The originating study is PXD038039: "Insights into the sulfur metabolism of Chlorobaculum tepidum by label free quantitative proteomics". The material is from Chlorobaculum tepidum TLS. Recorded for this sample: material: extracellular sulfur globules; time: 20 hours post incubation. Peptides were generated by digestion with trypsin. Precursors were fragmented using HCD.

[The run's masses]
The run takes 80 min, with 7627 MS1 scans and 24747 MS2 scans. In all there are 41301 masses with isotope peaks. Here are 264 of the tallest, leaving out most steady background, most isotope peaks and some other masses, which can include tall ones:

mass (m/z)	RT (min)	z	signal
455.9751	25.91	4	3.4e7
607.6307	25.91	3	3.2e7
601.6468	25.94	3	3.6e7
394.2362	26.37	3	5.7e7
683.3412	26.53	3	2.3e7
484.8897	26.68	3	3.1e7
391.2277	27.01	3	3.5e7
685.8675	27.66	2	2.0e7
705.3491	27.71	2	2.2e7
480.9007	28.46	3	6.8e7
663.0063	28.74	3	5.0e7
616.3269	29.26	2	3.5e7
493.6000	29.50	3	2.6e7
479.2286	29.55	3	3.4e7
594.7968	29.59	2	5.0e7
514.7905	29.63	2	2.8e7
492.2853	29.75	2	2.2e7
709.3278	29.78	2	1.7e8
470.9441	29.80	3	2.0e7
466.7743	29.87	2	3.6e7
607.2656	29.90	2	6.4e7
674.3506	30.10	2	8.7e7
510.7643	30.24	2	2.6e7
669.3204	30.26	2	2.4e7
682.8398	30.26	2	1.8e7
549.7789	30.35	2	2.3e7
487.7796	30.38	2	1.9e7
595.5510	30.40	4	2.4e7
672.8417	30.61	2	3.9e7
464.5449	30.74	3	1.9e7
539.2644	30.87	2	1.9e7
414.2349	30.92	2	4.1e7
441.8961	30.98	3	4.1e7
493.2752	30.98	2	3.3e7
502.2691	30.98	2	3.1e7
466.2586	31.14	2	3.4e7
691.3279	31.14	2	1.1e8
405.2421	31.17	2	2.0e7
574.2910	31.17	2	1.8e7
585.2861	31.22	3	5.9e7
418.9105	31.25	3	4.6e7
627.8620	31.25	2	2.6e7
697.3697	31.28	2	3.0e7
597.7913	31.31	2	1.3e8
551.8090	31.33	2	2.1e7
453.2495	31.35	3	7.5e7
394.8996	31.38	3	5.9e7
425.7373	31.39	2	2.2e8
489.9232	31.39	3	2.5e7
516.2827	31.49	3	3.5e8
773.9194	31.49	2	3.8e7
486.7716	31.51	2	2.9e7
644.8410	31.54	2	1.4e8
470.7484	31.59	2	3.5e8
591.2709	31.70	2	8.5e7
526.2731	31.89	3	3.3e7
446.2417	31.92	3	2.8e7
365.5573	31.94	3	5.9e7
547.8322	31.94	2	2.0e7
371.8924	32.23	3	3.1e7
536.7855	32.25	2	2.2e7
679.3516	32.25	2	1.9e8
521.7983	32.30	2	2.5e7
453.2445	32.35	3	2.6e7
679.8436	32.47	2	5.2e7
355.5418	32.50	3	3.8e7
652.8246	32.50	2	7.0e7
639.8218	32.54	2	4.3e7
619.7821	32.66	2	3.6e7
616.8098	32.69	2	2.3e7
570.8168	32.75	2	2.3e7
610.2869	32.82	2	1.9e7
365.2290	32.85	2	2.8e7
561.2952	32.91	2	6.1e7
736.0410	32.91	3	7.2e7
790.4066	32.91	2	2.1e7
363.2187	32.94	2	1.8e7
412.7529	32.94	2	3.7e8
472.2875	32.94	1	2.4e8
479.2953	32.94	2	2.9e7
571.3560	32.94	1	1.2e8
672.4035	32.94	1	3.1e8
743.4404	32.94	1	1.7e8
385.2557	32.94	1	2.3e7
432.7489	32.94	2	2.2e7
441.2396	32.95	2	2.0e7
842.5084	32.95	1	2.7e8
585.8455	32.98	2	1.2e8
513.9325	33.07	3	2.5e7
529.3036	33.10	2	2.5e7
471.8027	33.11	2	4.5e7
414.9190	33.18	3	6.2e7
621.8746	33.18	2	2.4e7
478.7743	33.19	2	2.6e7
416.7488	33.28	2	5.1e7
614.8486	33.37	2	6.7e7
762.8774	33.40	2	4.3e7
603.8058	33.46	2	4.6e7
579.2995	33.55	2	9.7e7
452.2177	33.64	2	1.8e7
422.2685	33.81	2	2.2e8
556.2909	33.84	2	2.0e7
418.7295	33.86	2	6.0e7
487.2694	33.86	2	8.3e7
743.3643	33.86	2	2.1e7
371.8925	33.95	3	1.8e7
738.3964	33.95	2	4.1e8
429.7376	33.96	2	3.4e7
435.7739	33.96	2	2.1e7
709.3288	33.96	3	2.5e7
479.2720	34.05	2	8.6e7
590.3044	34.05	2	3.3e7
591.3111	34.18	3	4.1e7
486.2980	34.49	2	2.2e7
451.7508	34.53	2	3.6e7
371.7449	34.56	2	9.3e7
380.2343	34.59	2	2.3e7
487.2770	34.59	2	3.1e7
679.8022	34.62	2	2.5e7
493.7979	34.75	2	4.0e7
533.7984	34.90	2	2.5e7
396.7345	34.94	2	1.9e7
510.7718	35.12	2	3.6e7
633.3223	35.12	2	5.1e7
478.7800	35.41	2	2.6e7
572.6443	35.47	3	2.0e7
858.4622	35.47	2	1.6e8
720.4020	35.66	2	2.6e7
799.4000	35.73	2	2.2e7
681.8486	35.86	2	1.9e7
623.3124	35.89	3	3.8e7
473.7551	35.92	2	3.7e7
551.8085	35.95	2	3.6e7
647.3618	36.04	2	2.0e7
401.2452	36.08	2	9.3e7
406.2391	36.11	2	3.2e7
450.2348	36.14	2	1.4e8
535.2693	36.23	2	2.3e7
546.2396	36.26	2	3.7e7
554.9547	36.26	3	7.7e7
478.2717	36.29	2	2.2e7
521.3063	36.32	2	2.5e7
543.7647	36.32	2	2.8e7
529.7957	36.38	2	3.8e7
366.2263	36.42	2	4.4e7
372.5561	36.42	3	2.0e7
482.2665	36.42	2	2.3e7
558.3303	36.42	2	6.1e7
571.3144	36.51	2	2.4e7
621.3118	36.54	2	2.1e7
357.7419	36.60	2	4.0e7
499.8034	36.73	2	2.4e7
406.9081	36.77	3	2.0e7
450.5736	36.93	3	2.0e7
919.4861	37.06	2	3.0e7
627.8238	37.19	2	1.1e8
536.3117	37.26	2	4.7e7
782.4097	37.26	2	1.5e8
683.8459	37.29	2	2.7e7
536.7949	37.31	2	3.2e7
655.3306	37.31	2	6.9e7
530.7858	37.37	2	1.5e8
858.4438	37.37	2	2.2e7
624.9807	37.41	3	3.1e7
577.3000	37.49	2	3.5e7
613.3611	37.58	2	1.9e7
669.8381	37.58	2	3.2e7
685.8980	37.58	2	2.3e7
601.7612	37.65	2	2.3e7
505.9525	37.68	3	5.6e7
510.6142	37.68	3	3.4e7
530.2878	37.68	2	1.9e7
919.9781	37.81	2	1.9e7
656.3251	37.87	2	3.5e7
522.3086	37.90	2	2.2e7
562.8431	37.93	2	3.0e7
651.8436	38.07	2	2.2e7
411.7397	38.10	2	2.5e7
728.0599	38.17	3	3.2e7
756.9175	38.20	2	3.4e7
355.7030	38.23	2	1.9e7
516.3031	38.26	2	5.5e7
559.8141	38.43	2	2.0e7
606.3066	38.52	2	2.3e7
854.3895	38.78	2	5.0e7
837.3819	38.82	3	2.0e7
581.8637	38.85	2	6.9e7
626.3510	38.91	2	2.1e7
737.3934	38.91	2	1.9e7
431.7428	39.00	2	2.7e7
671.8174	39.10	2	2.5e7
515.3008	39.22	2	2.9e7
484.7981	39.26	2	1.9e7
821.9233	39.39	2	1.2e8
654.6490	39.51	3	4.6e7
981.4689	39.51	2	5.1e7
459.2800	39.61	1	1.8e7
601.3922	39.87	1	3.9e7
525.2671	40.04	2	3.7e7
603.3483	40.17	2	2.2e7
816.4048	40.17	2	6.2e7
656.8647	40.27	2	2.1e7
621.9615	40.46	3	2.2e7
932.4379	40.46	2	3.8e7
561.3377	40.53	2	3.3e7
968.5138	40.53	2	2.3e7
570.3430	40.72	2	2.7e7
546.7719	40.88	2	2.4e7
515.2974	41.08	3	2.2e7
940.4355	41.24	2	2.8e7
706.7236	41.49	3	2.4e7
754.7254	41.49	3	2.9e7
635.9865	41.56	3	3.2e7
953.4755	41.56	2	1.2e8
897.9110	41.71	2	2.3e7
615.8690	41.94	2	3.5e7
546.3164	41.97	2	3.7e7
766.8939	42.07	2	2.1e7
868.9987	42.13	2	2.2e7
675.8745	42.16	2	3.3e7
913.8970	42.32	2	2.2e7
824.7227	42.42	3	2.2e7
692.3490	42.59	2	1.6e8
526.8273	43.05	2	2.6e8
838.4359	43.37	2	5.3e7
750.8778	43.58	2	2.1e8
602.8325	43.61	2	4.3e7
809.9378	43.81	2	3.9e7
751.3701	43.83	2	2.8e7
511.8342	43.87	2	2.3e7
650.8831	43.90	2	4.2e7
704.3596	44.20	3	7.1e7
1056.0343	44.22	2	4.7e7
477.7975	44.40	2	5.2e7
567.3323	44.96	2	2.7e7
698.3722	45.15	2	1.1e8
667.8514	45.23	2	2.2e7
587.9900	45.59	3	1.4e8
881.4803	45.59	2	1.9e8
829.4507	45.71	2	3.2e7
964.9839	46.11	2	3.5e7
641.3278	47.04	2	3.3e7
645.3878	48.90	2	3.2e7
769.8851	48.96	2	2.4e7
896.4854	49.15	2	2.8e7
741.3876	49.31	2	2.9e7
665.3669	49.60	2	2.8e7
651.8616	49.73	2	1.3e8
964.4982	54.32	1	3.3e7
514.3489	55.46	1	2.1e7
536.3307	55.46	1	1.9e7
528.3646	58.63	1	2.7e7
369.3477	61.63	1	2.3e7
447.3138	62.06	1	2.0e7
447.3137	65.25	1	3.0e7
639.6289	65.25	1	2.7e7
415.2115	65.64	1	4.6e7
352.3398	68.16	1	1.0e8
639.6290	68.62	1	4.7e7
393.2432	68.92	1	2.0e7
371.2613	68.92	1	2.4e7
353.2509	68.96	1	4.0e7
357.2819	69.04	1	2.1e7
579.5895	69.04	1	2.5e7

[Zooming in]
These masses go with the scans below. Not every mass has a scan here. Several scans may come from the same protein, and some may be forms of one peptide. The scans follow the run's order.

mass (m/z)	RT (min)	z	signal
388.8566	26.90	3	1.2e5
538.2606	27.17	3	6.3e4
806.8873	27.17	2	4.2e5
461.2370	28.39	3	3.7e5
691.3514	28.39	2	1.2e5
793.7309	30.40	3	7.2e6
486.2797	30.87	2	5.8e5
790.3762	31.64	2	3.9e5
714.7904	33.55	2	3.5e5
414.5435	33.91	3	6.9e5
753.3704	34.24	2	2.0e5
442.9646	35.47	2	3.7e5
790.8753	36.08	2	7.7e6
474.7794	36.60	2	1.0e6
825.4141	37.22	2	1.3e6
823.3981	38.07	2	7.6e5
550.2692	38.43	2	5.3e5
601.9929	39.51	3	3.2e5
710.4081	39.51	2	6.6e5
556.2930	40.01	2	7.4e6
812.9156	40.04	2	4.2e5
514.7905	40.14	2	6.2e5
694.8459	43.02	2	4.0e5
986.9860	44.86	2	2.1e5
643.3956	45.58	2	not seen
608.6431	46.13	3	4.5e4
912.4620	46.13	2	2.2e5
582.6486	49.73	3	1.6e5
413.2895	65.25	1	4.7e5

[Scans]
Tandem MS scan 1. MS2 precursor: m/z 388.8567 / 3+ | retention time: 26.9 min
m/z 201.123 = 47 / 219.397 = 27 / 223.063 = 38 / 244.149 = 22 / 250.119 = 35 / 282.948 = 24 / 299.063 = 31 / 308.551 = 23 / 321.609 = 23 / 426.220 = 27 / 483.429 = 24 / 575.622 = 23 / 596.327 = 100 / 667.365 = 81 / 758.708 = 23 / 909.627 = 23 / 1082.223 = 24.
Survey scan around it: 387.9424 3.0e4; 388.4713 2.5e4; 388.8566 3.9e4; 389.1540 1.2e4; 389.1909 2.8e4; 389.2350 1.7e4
Possible identities:
  YGNYAGLNHR [fairly confident, 90%]
Labelled peaks:
ion	m/z
y3+	426.220
y5+	596.327
y6+	667.365

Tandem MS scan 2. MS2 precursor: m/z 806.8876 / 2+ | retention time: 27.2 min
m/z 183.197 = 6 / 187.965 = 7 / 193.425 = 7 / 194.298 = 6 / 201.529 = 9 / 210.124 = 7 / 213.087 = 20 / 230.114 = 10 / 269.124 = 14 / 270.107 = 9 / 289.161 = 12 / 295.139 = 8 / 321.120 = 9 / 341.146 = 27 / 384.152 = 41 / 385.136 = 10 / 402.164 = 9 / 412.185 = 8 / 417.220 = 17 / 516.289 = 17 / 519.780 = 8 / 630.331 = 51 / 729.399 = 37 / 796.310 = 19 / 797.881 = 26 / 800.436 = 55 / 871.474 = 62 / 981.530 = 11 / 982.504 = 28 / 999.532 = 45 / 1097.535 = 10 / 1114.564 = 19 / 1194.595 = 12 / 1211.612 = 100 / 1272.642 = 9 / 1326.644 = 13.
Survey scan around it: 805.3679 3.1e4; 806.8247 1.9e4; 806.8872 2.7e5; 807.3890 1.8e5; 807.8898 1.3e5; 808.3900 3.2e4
Possible identities:
  QGTDPDQAAVNVQNR [confident, 99%]
Labelled peaks:
ion	m/z
internal-DP	213.087
b3-H2O+	269.124
b3-NH3+	270.107
y2+	289.161
internal-PDQ	341.146
b4-H2O+	384.152
b4-NH3+	385.136
b4+	402.164
internal-PDQA	412.185
y3+	417.220
y4+	516.289
y5+	630.331
y6+	729.399
b8-NH3+	796.310
parent-H2O++	797.881
y7+	800.436
y8+	871.474
y9-NH3+	982.504
y9+	999.532
y10-NH3+	1097.535
y10+	1114.564
y11-NH3+	1194.595
y11+	1211.612
y12+	1326.644

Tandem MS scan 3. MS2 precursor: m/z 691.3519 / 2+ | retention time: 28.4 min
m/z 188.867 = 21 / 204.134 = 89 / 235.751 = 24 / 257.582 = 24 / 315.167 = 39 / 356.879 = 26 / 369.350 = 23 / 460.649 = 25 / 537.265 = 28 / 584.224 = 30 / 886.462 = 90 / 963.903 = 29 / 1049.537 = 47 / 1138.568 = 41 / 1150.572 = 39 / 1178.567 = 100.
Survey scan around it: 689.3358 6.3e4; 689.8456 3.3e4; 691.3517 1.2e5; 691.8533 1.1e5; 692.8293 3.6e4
Possible identities:
  ETIRGTVEYEGK [fairly confident, 90%]
Labelled peaks:
ion	m/z
y2+	204.134
y3-H2O+	315.167
b8+	886.462
b9+	1049.537
a10+	1150.572
b10+	1178.567

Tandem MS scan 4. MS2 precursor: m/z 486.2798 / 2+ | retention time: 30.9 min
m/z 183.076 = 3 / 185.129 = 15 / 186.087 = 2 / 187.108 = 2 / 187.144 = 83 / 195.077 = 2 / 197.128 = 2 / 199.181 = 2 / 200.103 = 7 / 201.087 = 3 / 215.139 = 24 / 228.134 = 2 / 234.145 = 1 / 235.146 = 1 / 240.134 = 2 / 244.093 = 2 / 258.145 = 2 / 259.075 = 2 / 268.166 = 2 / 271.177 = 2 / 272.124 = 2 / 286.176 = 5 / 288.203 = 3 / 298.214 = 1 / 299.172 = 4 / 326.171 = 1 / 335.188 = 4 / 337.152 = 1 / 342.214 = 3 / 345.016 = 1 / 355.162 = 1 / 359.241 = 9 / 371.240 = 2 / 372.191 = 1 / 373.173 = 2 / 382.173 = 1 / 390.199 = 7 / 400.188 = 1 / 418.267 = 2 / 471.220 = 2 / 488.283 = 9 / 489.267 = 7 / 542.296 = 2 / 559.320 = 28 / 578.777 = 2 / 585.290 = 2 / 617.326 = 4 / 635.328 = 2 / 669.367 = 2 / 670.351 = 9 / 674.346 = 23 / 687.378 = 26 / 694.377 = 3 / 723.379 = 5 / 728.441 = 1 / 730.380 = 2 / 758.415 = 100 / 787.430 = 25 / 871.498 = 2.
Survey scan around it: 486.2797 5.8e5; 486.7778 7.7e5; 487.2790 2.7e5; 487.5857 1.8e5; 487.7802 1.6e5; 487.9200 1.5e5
Possible identities:
  AILGQVNEK [confident, 99%]
Labelled peaks:
ion	m/z
b2+	185.129
y2-H2O+	258.145
b3+	298.214
y3-H2O+	372.191
y3-NH3+	373.173
y3+	390.199
y4+	489.267
y5+	617.326
y6+	674.346
y7+	787.430
Looks chimeric with: TLAQAEALR (2+, m/z 486.78): b2+ 215.139, b3+ 286.176, y2+ 288.203, y3+ 359.241, y4+ 488.283, y5+ 559.320, y6+ 687.378, y7+ 758.415, y8+ 871.498

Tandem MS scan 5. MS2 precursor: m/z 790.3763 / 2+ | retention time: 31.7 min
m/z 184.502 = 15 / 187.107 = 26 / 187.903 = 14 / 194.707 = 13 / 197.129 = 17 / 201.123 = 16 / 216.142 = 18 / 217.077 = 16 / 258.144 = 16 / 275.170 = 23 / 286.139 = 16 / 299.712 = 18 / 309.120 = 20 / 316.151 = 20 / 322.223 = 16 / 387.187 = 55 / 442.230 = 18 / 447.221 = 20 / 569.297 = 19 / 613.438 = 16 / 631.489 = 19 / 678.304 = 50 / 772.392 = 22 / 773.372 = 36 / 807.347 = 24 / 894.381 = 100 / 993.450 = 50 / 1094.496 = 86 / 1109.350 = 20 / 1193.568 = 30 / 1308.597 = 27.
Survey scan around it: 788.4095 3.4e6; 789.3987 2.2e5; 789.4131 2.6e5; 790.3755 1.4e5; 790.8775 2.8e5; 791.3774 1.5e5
Possible identities: unidentified

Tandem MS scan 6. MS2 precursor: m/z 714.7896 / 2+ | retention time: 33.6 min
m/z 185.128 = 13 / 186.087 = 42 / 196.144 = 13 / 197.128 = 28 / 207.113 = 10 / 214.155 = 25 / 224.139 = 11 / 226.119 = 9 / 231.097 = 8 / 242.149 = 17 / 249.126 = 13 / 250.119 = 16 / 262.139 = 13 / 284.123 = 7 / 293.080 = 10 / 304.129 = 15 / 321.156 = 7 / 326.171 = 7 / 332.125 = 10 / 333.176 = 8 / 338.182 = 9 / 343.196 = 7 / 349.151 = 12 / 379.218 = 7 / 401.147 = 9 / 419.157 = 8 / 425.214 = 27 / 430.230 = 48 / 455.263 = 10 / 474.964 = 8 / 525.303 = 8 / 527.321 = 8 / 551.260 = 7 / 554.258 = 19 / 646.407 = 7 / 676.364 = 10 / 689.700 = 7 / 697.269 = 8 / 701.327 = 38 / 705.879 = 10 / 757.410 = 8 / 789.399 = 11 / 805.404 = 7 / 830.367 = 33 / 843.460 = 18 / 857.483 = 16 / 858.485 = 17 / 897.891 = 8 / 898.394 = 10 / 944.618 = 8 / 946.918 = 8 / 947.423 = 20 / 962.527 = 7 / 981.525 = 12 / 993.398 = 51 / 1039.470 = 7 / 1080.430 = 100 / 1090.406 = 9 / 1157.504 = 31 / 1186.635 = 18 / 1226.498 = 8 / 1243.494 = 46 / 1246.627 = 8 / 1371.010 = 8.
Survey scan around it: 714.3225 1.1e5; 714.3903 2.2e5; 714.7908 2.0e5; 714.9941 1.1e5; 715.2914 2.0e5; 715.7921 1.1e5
Possible identities:
  ANYSM[Dioxidation]EFESYR [fairly confident, 90%]
Labelled peaks:
ion	m/z
b2+	186.087
a3+	321.156
b3-NH3+	332.125
y2+	338.182
b3+	349.151
b4-NH3+	419.157
y3+	425.214
y4+	554.258
y5+	701.327
y6+	830.367
y7+	993.398
y8+	1080.430
y9+	1243.494

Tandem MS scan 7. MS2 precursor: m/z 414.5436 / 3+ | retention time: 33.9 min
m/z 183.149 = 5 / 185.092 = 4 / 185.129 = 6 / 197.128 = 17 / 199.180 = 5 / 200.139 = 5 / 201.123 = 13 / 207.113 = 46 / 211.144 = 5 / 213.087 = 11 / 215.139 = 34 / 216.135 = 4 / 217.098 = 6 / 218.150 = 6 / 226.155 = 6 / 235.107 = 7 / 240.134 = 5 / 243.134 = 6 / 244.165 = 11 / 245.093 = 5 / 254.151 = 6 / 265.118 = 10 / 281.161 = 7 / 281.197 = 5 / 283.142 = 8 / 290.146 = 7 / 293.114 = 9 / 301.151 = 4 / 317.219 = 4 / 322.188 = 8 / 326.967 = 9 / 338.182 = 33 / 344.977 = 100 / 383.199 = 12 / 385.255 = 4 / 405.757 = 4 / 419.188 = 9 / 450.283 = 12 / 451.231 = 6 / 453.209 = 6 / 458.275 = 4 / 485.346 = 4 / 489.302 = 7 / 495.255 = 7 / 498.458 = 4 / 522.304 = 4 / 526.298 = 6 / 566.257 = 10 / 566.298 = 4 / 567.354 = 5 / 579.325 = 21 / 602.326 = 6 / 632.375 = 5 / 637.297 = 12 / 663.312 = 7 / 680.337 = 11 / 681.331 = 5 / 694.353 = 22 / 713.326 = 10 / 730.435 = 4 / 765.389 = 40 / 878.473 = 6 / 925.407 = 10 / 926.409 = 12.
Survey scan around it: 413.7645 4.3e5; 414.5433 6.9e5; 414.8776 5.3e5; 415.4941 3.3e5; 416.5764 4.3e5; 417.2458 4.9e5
Possible identities:
  AYEIADEFRK [confident, 99%]
Labelled peaks:
ion	m/z
a2+	207.113
b2-H2O+	217.098
b2+	235.107
y4-H2O++	281.161
y6++	383.199
y3+	450.283
y8-H2O++	495.255
y4+	579.325
y5+	694.353
y6+	765.389
y7+	878.473

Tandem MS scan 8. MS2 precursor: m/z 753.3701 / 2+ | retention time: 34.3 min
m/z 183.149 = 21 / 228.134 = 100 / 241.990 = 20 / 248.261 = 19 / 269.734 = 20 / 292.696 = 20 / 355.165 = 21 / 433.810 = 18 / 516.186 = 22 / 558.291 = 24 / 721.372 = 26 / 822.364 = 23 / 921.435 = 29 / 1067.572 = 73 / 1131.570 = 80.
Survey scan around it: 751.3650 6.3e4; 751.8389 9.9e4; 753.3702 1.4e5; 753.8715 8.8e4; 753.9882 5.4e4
Possible identities:
  VAGM[Oxidation]PLVEAAM[Oxidation]EGAK [fairly confident, 90%]
Labelled peaks:
ion	m/z
b3+	228.134
y6-CH4SO+	558.291
parent-CH4SO++	721.372
y8+	822.364
y9+	921.435
y11-CH4SO+	1067.572
y11+	1131.570

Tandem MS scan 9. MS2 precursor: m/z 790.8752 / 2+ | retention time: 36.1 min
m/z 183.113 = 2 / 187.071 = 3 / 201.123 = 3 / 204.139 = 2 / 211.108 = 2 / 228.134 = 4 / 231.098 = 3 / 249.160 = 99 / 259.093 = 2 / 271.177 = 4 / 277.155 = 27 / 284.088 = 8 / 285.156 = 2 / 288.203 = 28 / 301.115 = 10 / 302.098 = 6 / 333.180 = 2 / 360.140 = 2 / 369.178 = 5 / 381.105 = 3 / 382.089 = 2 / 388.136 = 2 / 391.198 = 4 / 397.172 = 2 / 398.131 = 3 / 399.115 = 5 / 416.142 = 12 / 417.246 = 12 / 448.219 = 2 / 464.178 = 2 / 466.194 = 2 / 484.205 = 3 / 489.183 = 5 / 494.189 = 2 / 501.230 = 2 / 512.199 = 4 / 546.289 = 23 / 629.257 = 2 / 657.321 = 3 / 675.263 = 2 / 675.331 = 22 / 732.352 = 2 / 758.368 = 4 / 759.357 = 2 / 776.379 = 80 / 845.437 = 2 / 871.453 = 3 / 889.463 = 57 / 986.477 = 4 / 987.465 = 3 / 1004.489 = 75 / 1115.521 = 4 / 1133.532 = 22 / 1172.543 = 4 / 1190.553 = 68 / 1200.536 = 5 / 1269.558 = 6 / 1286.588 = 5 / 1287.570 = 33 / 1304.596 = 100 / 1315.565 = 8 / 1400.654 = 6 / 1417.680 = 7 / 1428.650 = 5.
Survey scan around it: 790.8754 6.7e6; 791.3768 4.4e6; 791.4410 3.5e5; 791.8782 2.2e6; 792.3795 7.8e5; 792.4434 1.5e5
Possible identities:
  YLNGEDITEEEIR [confident, 99%]
Labelled peaks:
ion	m/z
internal-GE	187.071
internal-LN	228.134
internal-TE	231.098
a2+	249.160
internal-EE	259.093
y2-NH3+	271.177
b2+	277.155
internal-GED-H2O	284.088
internal-LNG	285.156
y2+	288.203
internal-NGE	301.115
internal-GED	302.098
internal-TEE	360.140
internal-EEE	388.136
b3+	391.198
internal-NGED	416.142
y3+	417.246
b4+	448.219
internal-TEEE	489.183
y4+	546.289
y5-H2O+	657.321
b6-NH3+	675.263
y5+	675.331
y6-H2O+	758.368
y6-NH3+	759.357
y6+	776.379
y7-H2O+	871.453
y7+	889.463
y8-H2O+	986.477
y8-NH3+	987.465
y8+	1004.489
y9-H2O+	1115.521
y9+	1133.532
y10-H2O+	1172.543
y10+	1190.553
y11-H2O+	1286.588
y11-NH3+	1287.570
y11+	1304.596
y12-NH3+	1400.654
y12+	1417.680

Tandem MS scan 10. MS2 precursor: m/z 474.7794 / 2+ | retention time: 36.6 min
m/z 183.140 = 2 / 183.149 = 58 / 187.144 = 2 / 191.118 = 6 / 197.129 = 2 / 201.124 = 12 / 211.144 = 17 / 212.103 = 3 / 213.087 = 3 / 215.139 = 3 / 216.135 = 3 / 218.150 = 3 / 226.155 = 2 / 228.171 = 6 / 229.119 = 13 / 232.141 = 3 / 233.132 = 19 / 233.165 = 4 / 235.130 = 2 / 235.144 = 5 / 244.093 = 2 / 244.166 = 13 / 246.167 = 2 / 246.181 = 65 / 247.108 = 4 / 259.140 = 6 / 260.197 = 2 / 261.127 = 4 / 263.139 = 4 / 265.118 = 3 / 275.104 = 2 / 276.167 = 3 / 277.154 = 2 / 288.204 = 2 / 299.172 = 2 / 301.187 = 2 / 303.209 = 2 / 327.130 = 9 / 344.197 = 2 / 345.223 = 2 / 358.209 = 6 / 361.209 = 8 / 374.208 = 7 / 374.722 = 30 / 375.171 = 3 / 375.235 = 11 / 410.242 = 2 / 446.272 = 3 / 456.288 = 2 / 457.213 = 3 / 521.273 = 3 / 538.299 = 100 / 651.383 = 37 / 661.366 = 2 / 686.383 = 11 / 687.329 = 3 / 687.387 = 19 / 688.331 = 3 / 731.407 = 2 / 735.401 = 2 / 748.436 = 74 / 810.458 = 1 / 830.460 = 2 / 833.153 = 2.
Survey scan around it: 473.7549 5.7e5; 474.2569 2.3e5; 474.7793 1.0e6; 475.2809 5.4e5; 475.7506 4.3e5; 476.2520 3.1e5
Possible identities:
  SIPIYVTR [confident, 99%]
Labelled peaks:
ion	m/z
internal-IP-CO	183.149
b2+	201.124
internal-IP	211.144
internal-YV-CO	235.144
y2-NH3+	259.140
internal-YV	263.139
y2+	276.167
internal-IY	277.154
y3-NH3+	358.209
internal-PIY	374.208
y6++	374.722
y3+	375.235
y4-NH3+	521.273
y4+	538.299
y5+	651.383
y6-NH3+	731.407
y6+	748.436

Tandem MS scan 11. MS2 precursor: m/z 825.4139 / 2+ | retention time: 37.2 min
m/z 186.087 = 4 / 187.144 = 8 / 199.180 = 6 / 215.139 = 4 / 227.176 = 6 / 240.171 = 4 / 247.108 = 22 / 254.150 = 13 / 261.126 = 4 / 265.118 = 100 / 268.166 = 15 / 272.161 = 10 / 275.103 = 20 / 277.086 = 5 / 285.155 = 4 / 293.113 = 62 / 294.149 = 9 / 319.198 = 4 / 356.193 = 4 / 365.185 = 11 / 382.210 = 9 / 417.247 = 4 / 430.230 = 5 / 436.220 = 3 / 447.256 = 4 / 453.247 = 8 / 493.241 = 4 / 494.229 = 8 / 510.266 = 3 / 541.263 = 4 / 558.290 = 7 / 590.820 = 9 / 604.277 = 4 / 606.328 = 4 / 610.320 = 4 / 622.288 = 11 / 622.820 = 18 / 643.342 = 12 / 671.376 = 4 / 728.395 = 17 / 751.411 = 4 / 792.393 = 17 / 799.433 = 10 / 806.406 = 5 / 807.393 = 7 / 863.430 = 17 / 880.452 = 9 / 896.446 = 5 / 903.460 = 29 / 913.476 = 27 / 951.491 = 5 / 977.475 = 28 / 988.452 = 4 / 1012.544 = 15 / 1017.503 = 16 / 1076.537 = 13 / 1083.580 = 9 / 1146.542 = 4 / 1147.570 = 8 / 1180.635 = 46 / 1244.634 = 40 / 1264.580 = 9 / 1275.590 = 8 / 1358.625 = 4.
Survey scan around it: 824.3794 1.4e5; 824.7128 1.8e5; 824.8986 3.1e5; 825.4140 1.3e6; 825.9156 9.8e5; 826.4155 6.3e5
Possible identities:
  EYIPAVNAGIQEAM[Oxidation]K [confident, 99%]
Labelled peaks:
ion	m/z
internal-NA	186.087
a2+	265.118
internal-PAV	268.166
b2-H2O+	275.103
internal-AVN	285.155
b2+	293.113
y2+	294.149
internal-AVNA	356.193
y3+	365.185
internal-PAVN	382.210
y4-CH4SO+	430.230
internal-PAVNA	453.247
y4+	494.229
internal-PAVNAG	510.266
y5-CH4SO+	558.290
y12-CH4SO++	590.820
y5-H2O+	604.277
y5+	622.288
y12++	622.820
y6-CH4SO+	671.376
y7-CH4SO+	728.395
y7+	792.393
y8-CH4SO+	799.433
y8+	863.430
y9-CH4SO+	913.476
y9+	977.475
y10-CH4SO+	1012.544
y10+	1076.537
y11-CH4SO+	1083.580
y11+	1147.570
y12-CH4SO+	1180.635
y12+	1244.634
Looks chimeric with: ILM[Oxidation]EENPYPELER (2+, m/z 824.90): b2+ 227.176, y3+ 417.247, y5+ 643.342, y6+ 806.406, y7+ 903.460, y8+ 1017.503, y9+ 1146.542, y10+ 1275.590

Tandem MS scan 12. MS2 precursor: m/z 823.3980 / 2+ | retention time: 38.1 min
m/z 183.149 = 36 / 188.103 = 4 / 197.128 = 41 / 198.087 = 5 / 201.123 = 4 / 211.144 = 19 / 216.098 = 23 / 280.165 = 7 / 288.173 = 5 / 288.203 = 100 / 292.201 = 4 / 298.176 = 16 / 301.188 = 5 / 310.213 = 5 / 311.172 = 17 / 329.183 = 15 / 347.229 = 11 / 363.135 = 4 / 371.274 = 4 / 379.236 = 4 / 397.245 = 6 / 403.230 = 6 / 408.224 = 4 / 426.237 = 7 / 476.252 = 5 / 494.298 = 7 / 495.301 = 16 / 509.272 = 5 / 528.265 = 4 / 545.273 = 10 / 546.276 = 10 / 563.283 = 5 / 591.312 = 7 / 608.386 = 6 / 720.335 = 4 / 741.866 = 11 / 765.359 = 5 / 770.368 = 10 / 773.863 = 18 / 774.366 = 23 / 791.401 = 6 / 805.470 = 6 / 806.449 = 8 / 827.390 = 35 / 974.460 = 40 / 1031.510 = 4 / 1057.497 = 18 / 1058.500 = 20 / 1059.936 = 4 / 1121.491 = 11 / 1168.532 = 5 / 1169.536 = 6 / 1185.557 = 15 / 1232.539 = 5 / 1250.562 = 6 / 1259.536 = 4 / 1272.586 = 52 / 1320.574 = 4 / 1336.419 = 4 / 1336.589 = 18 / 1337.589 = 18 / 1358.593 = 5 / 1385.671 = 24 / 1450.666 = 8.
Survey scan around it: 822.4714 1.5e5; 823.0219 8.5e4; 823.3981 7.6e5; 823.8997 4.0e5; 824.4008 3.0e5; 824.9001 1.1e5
Possible identities:
  VPLSQM[Dioxidation]FGYSTDLR [fairly confident, 90%]
Labelled peaks:
ion	m/z
b2+	197.128
internal-PLS-H2O	280.165
y2+	288.203
b3-H2O+	292.201
internal-PLS	298.176
b3+	310.213
internal-LSQ-H2O	311.172
internal-LSQ	329.183
b4-H2O+	379.236
b4+	397.245
y3+	403.230
internal-PLSQ	426.237
y5+	591.312
y13++	773.863
y13++ iso1	774.366
y9+	1121.491
y11+	1336.589
y11+ iso1	1337.589
b12+	1358.593

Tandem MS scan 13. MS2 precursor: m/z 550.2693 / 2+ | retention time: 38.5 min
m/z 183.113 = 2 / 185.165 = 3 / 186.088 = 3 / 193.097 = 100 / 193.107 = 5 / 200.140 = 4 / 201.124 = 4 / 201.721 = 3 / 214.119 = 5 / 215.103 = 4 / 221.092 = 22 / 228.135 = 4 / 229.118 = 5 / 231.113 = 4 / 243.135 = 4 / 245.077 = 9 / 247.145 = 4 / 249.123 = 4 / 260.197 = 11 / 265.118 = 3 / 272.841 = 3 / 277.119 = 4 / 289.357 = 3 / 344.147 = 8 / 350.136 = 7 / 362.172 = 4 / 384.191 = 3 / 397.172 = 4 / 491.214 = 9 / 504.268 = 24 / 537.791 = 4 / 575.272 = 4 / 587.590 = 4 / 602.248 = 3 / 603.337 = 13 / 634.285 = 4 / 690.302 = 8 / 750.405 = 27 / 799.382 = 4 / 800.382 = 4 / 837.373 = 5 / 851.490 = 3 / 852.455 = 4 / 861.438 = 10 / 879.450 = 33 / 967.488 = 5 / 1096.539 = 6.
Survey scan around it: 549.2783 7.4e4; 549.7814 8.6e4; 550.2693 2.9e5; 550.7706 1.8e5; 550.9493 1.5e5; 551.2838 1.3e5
Possible identities:
  GYEFVDEIK [confident, 99%]
Labelled peaks:
ion	m/z
a2+	193.097
internal-VD	215.103
b2+	221.092
internal-EI	243.135
internal-DE	245.077
internal-FV	247.145
internal-EF-CO	249.123
y2+	260.197
internal-EF	277.119
internal-VDE	344.147
b3+	350.136
internal-FVD	362.172
internal-EFVD	491.214
y4+	504.268
y5+	603.337
y6+	750.405
y7-H2O+	861.438
y7+	879.450

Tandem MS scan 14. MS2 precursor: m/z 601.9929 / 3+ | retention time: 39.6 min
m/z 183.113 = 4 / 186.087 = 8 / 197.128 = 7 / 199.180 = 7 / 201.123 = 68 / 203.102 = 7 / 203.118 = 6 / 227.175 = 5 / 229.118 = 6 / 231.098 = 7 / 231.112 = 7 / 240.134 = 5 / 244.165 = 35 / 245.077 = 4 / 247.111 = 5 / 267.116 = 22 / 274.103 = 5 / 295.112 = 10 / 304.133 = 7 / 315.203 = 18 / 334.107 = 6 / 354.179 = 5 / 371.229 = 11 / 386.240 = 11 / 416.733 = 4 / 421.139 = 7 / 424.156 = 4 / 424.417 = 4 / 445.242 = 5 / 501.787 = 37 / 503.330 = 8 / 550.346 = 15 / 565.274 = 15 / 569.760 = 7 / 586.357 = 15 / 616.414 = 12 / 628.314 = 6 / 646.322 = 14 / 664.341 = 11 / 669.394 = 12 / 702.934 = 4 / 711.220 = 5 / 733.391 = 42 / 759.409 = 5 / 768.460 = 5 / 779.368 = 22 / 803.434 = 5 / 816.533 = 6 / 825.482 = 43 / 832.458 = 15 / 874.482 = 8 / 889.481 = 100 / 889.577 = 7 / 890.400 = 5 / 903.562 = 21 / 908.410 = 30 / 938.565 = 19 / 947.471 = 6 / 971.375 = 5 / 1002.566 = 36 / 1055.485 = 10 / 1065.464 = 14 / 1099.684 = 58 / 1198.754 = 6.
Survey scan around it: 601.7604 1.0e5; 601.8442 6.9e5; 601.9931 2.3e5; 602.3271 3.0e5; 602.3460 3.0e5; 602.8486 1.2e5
Possible identities:
  NASGEM[Oxidation]VPVSSIISLKR [fairly confident, 90%]
Labelled peaks:
ion	m/z
b2+	186.087
y4+	503.330
y10++	550.346
y5+	616.414
y7+	816.533
y8+	903.562
y10+	1099.684
y11+	1198.754
Looks chimeric with: SIIGVM[Oxidation]SLAAPK (2+, m/z 601.84): b2+ 201.123, y2+ 244.165, y3+ 315.203, b4+ 371.229, y4+ 386.240, y6+ 586.357, y7+ 733.391, y8+ 832.458, y9+ 889.481, y10+ 1002.566

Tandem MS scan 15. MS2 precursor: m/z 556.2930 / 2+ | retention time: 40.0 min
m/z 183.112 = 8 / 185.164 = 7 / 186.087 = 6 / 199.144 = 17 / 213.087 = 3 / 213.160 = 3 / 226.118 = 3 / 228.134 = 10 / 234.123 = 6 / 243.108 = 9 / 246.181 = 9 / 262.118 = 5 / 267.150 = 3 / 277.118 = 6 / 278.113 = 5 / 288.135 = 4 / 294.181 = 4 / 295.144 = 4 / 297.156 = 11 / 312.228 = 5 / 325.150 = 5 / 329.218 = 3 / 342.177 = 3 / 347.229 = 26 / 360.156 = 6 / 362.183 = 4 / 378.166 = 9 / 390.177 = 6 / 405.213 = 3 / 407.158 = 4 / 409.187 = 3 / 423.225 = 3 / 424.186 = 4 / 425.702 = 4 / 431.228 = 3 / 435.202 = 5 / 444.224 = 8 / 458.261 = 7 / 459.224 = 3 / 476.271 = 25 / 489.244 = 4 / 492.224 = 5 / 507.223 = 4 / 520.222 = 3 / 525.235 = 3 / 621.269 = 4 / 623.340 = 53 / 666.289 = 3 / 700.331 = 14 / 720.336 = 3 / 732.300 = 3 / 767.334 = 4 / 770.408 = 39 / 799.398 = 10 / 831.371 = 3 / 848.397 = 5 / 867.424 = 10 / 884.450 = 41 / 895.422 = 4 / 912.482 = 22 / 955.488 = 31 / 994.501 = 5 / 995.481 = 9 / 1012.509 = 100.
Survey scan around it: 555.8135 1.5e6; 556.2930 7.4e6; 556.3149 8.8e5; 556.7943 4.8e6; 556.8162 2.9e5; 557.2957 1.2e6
Possible identities:
  VGANFFETVK [confident, 99%]
Labelled peaks:
ion	m/z
internal-AN	186.087
b3+	228.134
internal-NF-CO	234.123
internal-GAN	243.108
y2+	246.181
internal-NF	262.118
internal-FF-CO	267.150
internal-FE	277.118
internal-FF	295.144
b4-NH3+	325.150
y3-H2O+	329.218
b4+	342.177
y3+	347.229
internal-FET-H2O	360.156
internal-FET	378.166
internal-GANF	390.177
internal-NFF	409.187
internal-FFE	424.186
y4-H2O+	458.261
y4+	476.271
b5+	489.244
internal-FFET	525.235
y5+	623.340
y6+	770.408
b8-H2O+	848.397
y7-NH3+	867.424
y7+	884.450
y8+	955.488
y9-H2O+	994.501
y9-NH3+	995.481
y9+	1012.509
Looks chimeric with: VVLVYNEFK (2+, m/z 555.81): b2+ 199.144, y2+ 294.181, b3+ 312.228, y3+ 423.225, y5+ 700.331, y6+ 799.398, y7+ 912.482

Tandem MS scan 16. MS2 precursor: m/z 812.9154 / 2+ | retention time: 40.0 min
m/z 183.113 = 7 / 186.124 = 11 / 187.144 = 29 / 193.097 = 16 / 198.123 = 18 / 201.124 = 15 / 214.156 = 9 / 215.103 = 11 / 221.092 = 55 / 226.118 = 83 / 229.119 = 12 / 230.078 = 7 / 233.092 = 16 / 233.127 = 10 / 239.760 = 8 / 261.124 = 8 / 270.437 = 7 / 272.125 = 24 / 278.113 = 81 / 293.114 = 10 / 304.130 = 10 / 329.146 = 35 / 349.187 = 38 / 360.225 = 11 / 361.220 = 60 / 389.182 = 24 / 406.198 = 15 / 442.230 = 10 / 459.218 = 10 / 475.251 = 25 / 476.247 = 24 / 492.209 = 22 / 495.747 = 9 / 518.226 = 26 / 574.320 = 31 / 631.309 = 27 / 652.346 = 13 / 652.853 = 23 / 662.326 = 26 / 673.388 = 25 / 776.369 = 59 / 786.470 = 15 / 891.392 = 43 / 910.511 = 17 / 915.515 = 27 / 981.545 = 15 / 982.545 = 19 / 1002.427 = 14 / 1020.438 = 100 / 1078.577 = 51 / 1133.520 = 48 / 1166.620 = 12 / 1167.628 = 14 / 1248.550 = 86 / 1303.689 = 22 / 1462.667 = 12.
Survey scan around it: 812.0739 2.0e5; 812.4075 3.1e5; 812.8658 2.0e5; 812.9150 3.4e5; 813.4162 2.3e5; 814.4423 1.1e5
Possible identities:
  ASYPQYELVVDNVK [confident, 99%]
Labelled peaks:
ion	m/z
b3-H2O+	304.130
y3+	360.225
y4+	475.251
y5+	574.320
y11++	652.346
y6+	673.388
y7+	786.470
y8+	915.515
y9+	1078.577
y11+	1303.689
Looks chimeric with: YGGVDIEDNWDSVR (2+, m/z 812.87): b2+ 221.092, b3+ 278.113, y3+ 361.220, y4+ 476.247, b5+ 492.209, y5+ 662.326, y6+ 776.369, y7+ 891.392, y8+ 1020.438, y9+ 1133.520, y10+ 1248.550

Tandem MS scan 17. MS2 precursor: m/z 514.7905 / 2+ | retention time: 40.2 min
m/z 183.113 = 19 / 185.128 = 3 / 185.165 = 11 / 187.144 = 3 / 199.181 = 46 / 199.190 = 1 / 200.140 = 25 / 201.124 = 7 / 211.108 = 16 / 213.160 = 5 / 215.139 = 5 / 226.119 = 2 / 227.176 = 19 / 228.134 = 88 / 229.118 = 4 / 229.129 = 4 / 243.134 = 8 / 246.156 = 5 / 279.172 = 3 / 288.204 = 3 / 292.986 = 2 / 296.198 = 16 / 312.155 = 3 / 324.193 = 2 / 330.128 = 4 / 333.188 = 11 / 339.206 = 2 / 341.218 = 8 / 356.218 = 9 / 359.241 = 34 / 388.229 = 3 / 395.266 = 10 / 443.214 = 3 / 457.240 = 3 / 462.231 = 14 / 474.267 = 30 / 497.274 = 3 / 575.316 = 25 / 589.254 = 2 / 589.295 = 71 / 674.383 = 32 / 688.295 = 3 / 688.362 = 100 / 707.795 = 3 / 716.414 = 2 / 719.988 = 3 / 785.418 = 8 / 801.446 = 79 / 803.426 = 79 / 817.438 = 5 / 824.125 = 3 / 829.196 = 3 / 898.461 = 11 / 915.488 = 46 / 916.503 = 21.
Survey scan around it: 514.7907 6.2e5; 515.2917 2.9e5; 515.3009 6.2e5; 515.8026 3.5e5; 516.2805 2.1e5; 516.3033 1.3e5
Possible identities:
  INIVDDLAR [confident, 99%]
Labelled peaks:
ion	m/z
internal-LA	185.128
internal-IV-CO	185.165
a2+	200.140
internal-DL-CO	201.124
b2-NH3+	211.108
internal-IV	213.160
b2+	228.134
internal-DL	229.118
y2-NH3+	229.129
y2+	246.156
b3-NH3+	324.193
internal-VDD	330.128
b3+	341.218
y3+	359.241
internal-IVDD	443.214
y4-NH3+	457.240
y4+	474.267
y5+	589.295
y6+	688.362
y7+	801.446
y8-NH3+	898.461
y8+	915.488
Looks chimeric with: LLEVLESAR (2+, m/z 515.30): b2+ 227.176, y3+ 333.188, b3+ 356.218, y4+ 462.231, y5+ 575.316, y6+ 674.383, y7+ 803.426

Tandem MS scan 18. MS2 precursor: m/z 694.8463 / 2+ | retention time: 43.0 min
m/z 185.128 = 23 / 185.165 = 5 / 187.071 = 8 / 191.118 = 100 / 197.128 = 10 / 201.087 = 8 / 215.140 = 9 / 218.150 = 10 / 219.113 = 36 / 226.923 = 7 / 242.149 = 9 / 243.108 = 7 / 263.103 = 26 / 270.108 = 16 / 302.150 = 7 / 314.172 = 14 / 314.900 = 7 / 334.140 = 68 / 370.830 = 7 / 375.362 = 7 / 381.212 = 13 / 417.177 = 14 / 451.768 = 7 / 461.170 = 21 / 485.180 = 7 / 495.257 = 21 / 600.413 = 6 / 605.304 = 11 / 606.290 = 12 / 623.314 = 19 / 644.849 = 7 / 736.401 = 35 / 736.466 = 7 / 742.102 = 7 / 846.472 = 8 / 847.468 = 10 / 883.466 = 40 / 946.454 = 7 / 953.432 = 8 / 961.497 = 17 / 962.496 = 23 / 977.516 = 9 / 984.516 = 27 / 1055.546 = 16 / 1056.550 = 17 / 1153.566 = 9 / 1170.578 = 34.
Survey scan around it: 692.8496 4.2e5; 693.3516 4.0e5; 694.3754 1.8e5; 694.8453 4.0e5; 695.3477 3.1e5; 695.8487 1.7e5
Possible identities:
  AFDATFLQNYAK [confident, 99%]
Labelled peaks:
ion	m/z
internal-DA	187.071
a2+	191.118
y2+	218.150
b2+	219.113
internal-LQ	242.149
internal-QN	243.108
internal-FD	263.103
b3+	334.140
y3+	381.212
y4+	495.257
y5-NH3+	606.290
y5+	623.314
y6+	736.401
y7+	883.466
y8+	984.516
y9+	1055.546
y9+ iso1	1056.550
y10+	1170.578

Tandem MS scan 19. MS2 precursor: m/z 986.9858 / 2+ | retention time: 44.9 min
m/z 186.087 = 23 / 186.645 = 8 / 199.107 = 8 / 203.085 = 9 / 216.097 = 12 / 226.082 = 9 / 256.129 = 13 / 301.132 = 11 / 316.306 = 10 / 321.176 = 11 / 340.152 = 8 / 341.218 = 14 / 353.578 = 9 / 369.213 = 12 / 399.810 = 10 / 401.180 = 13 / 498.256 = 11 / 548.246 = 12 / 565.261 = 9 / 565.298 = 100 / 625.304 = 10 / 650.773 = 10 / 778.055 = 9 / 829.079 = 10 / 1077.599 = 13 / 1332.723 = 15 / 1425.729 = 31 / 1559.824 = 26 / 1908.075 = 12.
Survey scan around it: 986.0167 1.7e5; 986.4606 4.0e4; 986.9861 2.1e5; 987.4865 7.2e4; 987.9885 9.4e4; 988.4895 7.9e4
Possible identities:
  ASQNFPTGIEYSIPFSSK [tentative, 60%]
  anything else [tentative, 40%]
Labelled peaks:
ion	m/z
internal-PTG	256.129
y3+	321.176
internal-PTGI	369.213
b4+	401.180
internal-PTGIE	498.256
b5+	548.246
y5+	565.298
y13+	1425.729

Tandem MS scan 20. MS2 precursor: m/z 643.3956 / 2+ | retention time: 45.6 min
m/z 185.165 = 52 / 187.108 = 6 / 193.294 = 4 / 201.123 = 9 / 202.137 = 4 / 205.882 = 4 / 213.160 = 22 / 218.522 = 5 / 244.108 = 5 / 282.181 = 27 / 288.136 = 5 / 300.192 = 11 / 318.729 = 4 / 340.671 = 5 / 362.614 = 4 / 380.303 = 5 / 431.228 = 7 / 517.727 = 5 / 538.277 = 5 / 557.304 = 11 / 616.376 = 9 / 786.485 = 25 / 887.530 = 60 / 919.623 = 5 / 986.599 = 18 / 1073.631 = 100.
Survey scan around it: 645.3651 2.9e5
Possible identities:
  VISVTGINILTR [fairly confident, 90%]
Labelled peaks:
ion	m/z
a2+	185.165
internal-SV	187.108
internal-IS	201.123
b2+	213.160
b3-H2O+	282.181
b3+	300.192
y5+	616.376
y7+	786.485
y8+	887.530
y9+	986.599
y10+	1073.631

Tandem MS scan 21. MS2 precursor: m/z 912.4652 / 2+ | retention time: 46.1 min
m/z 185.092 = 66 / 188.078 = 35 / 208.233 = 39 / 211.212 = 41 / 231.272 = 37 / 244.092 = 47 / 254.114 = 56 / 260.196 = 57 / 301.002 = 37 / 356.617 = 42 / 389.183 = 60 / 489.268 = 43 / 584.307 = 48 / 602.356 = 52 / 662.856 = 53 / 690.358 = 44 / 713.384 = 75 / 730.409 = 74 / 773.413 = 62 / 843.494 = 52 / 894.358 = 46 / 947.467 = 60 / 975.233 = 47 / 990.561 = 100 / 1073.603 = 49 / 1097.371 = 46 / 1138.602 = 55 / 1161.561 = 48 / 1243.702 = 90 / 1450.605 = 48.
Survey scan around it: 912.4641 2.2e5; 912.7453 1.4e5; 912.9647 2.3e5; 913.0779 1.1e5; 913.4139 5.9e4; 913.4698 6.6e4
Possible identities:
  SSSPSAGLM[Oxidation]FIQLNDLK [fairly confident, 90%]
Labelled peaks:
ion	m/z
b3-H2O+	244.092
y2+	260.196
internal-AGLM[Oxidation]	389.183
y4+	489.268
y5+	602.356
y6-NH3+	713.384
y6+	730.409
y7+	843.494
y8+	990.561
y9-CH4SO+	1073.603
y11-CH4SO+	1243.702

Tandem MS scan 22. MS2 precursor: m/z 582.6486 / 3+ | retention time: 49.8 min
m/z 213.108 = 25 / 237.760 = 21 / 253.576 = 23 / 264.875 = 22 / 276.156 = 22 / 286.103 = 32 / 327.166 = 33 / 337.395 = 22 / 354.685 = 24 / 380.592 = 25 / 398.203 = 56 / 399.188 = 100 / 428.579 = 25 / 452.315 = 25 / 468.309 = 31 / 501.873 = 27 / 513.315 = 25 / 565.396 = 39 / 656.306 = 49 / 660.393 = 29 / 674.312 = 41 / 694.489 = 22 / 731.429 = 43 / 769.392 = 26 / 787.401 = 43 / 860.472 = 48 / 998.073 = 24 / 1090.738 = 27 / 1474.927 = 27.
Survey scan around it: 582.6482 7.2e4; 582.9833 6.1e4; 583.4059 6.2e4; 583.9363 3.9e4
Possible identities:
  FTGPAAEIVEAGTLLEK [fairly confident, 90%]
Labelled peaks:
ion	m/z
y2+	276.156
internal-TGPA	327.166
b7-H2O+	656.306
y6+	660.393
b7+	674.312
y7+	731.429
b8-H2O+	769.392
b8+	787.401
y8+	860.472

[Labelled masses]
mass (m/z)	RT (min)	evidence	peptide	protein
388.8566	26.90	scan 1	YGNYAGLNHR	fusA-1
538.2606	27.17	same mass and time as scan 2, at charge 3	QGTDPDQAAVNVQNR	Multidrug resistance protein, AcrB/AcrD family (Q8KCX0)
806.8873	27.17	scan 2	QGTDPDQAAVNVQNR	Multidrug resistance protein, AcrB/AcrD family (Q8KCX0)
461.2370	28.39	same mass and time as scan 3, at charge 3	ETIRGTVEYEGK	fusA-1
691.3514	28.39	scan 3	ETIRGTVEYEGK	fusA-1
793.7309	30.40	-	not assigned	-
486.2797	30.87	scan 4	AILGQVNEK	Multidrug resistance protein, AcrB/AcrD family (Q8KCX0)
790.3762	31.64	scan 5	not assigned	-
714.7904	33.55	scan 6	ANYSM[Dioxidation]EFESYR	fusA-1
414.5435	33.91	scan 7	AYEIADEFRK	bchQ
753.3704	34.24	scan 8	VAGM[Oxidation]PLVEAAM[Oxidation]EGAK	Multidrug resistance protein, AcrB/AcrD family (Q8KCX0)
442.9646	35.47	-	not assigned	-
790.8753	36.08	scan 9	YLNGEDITEEEIR	fusA-1
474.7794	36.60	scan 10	SIPIYVTR	bchQ
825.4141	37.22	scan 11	EYIPAVNAGIQEAM[Oxidation]K	fusA-1
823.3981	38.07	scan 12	VPLSQM[Dioxidation]FGYSTDLR	fusA-1
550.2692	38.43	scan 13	GYEFVDEIK	fusA-1
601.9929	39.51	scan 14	NASGEM[Oxidation]VPVSSIISLKR	Multidrug resistance protein, AcrB/AcrD family (Q8KCX0)
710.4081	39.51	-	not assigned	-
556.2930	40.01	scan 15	VGANFFETVK	fusA-1
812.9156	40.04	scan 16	ASYPQYELVVDNVK	Multidrug resistance protein, AcrB/AcrD family (Q8KCX0)
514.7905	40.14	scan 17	INIVDDLAR	Multidrug resistance protein, AcrB/AcrD family (Q8KCX0)
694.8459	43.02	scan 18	AFDATFLQNYAK	Multidrug resistance protein, AcrB/AcrD family (Q8KCX0)
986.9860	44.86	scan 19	ASQNFPTGIEYSIPFSSK (uncertain)	Multidrug resistance protein, AcrB/AcrD family (Q8KCX0), if the peptide is right
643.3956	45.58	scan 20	VISVTGINILTR	Multidrug resistance protein, AcrB/AcrD family (Q8KCX0)
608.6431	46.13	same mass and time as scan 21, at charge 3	SSSPSAGLM[Oxidation]FIQLNDLK	Multidrug resistance protein, AcrB/AcrD family (Q8KCX0)
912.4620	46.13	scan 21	SSSPSAGLM[Oxidation]FIQLNDLK	Multidrug resistance protein, AcrB/AcrD family (Q8KCX0)
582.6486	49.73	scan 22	FTGPAAEIVEAGTLLEK	Multidrug resistance protein, AcrB/AcrD family (Q8KCX0)
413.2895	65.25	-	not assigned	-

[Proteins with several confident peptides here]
- Scans 1, 3, 6, 9, 11, 12, 13 and 15: 8 peptides of Elongation factor G (fusA-1, Q8KAG9). These scans cover residues 76-85, 149-158, 238-250, 492-503, 529-537, 544-558, 654-667 and 674-684 of its 704 residues.
- Scans 2, 4, 8, 14, 16, 17, 18, 20, 21 and 22: 10 peptides of Multidrug resistance protein, AcrB/AcrD family (CT1287, Q8KCX0). These scans cover residues 96-110, 148-168, 611-639, 649-657, 724-737, 795-811, 957-971 and 1038-1054 of its 1063 residues. Scan 19 may belong here too.
- Scans 7 and 10: 2 peptides of Bacteriochlorophyllide d C-8(2)-methyltransferase (bchQ, Q8KBK9). These scans cover residues 60-69 and 153-160 of its 451 residues.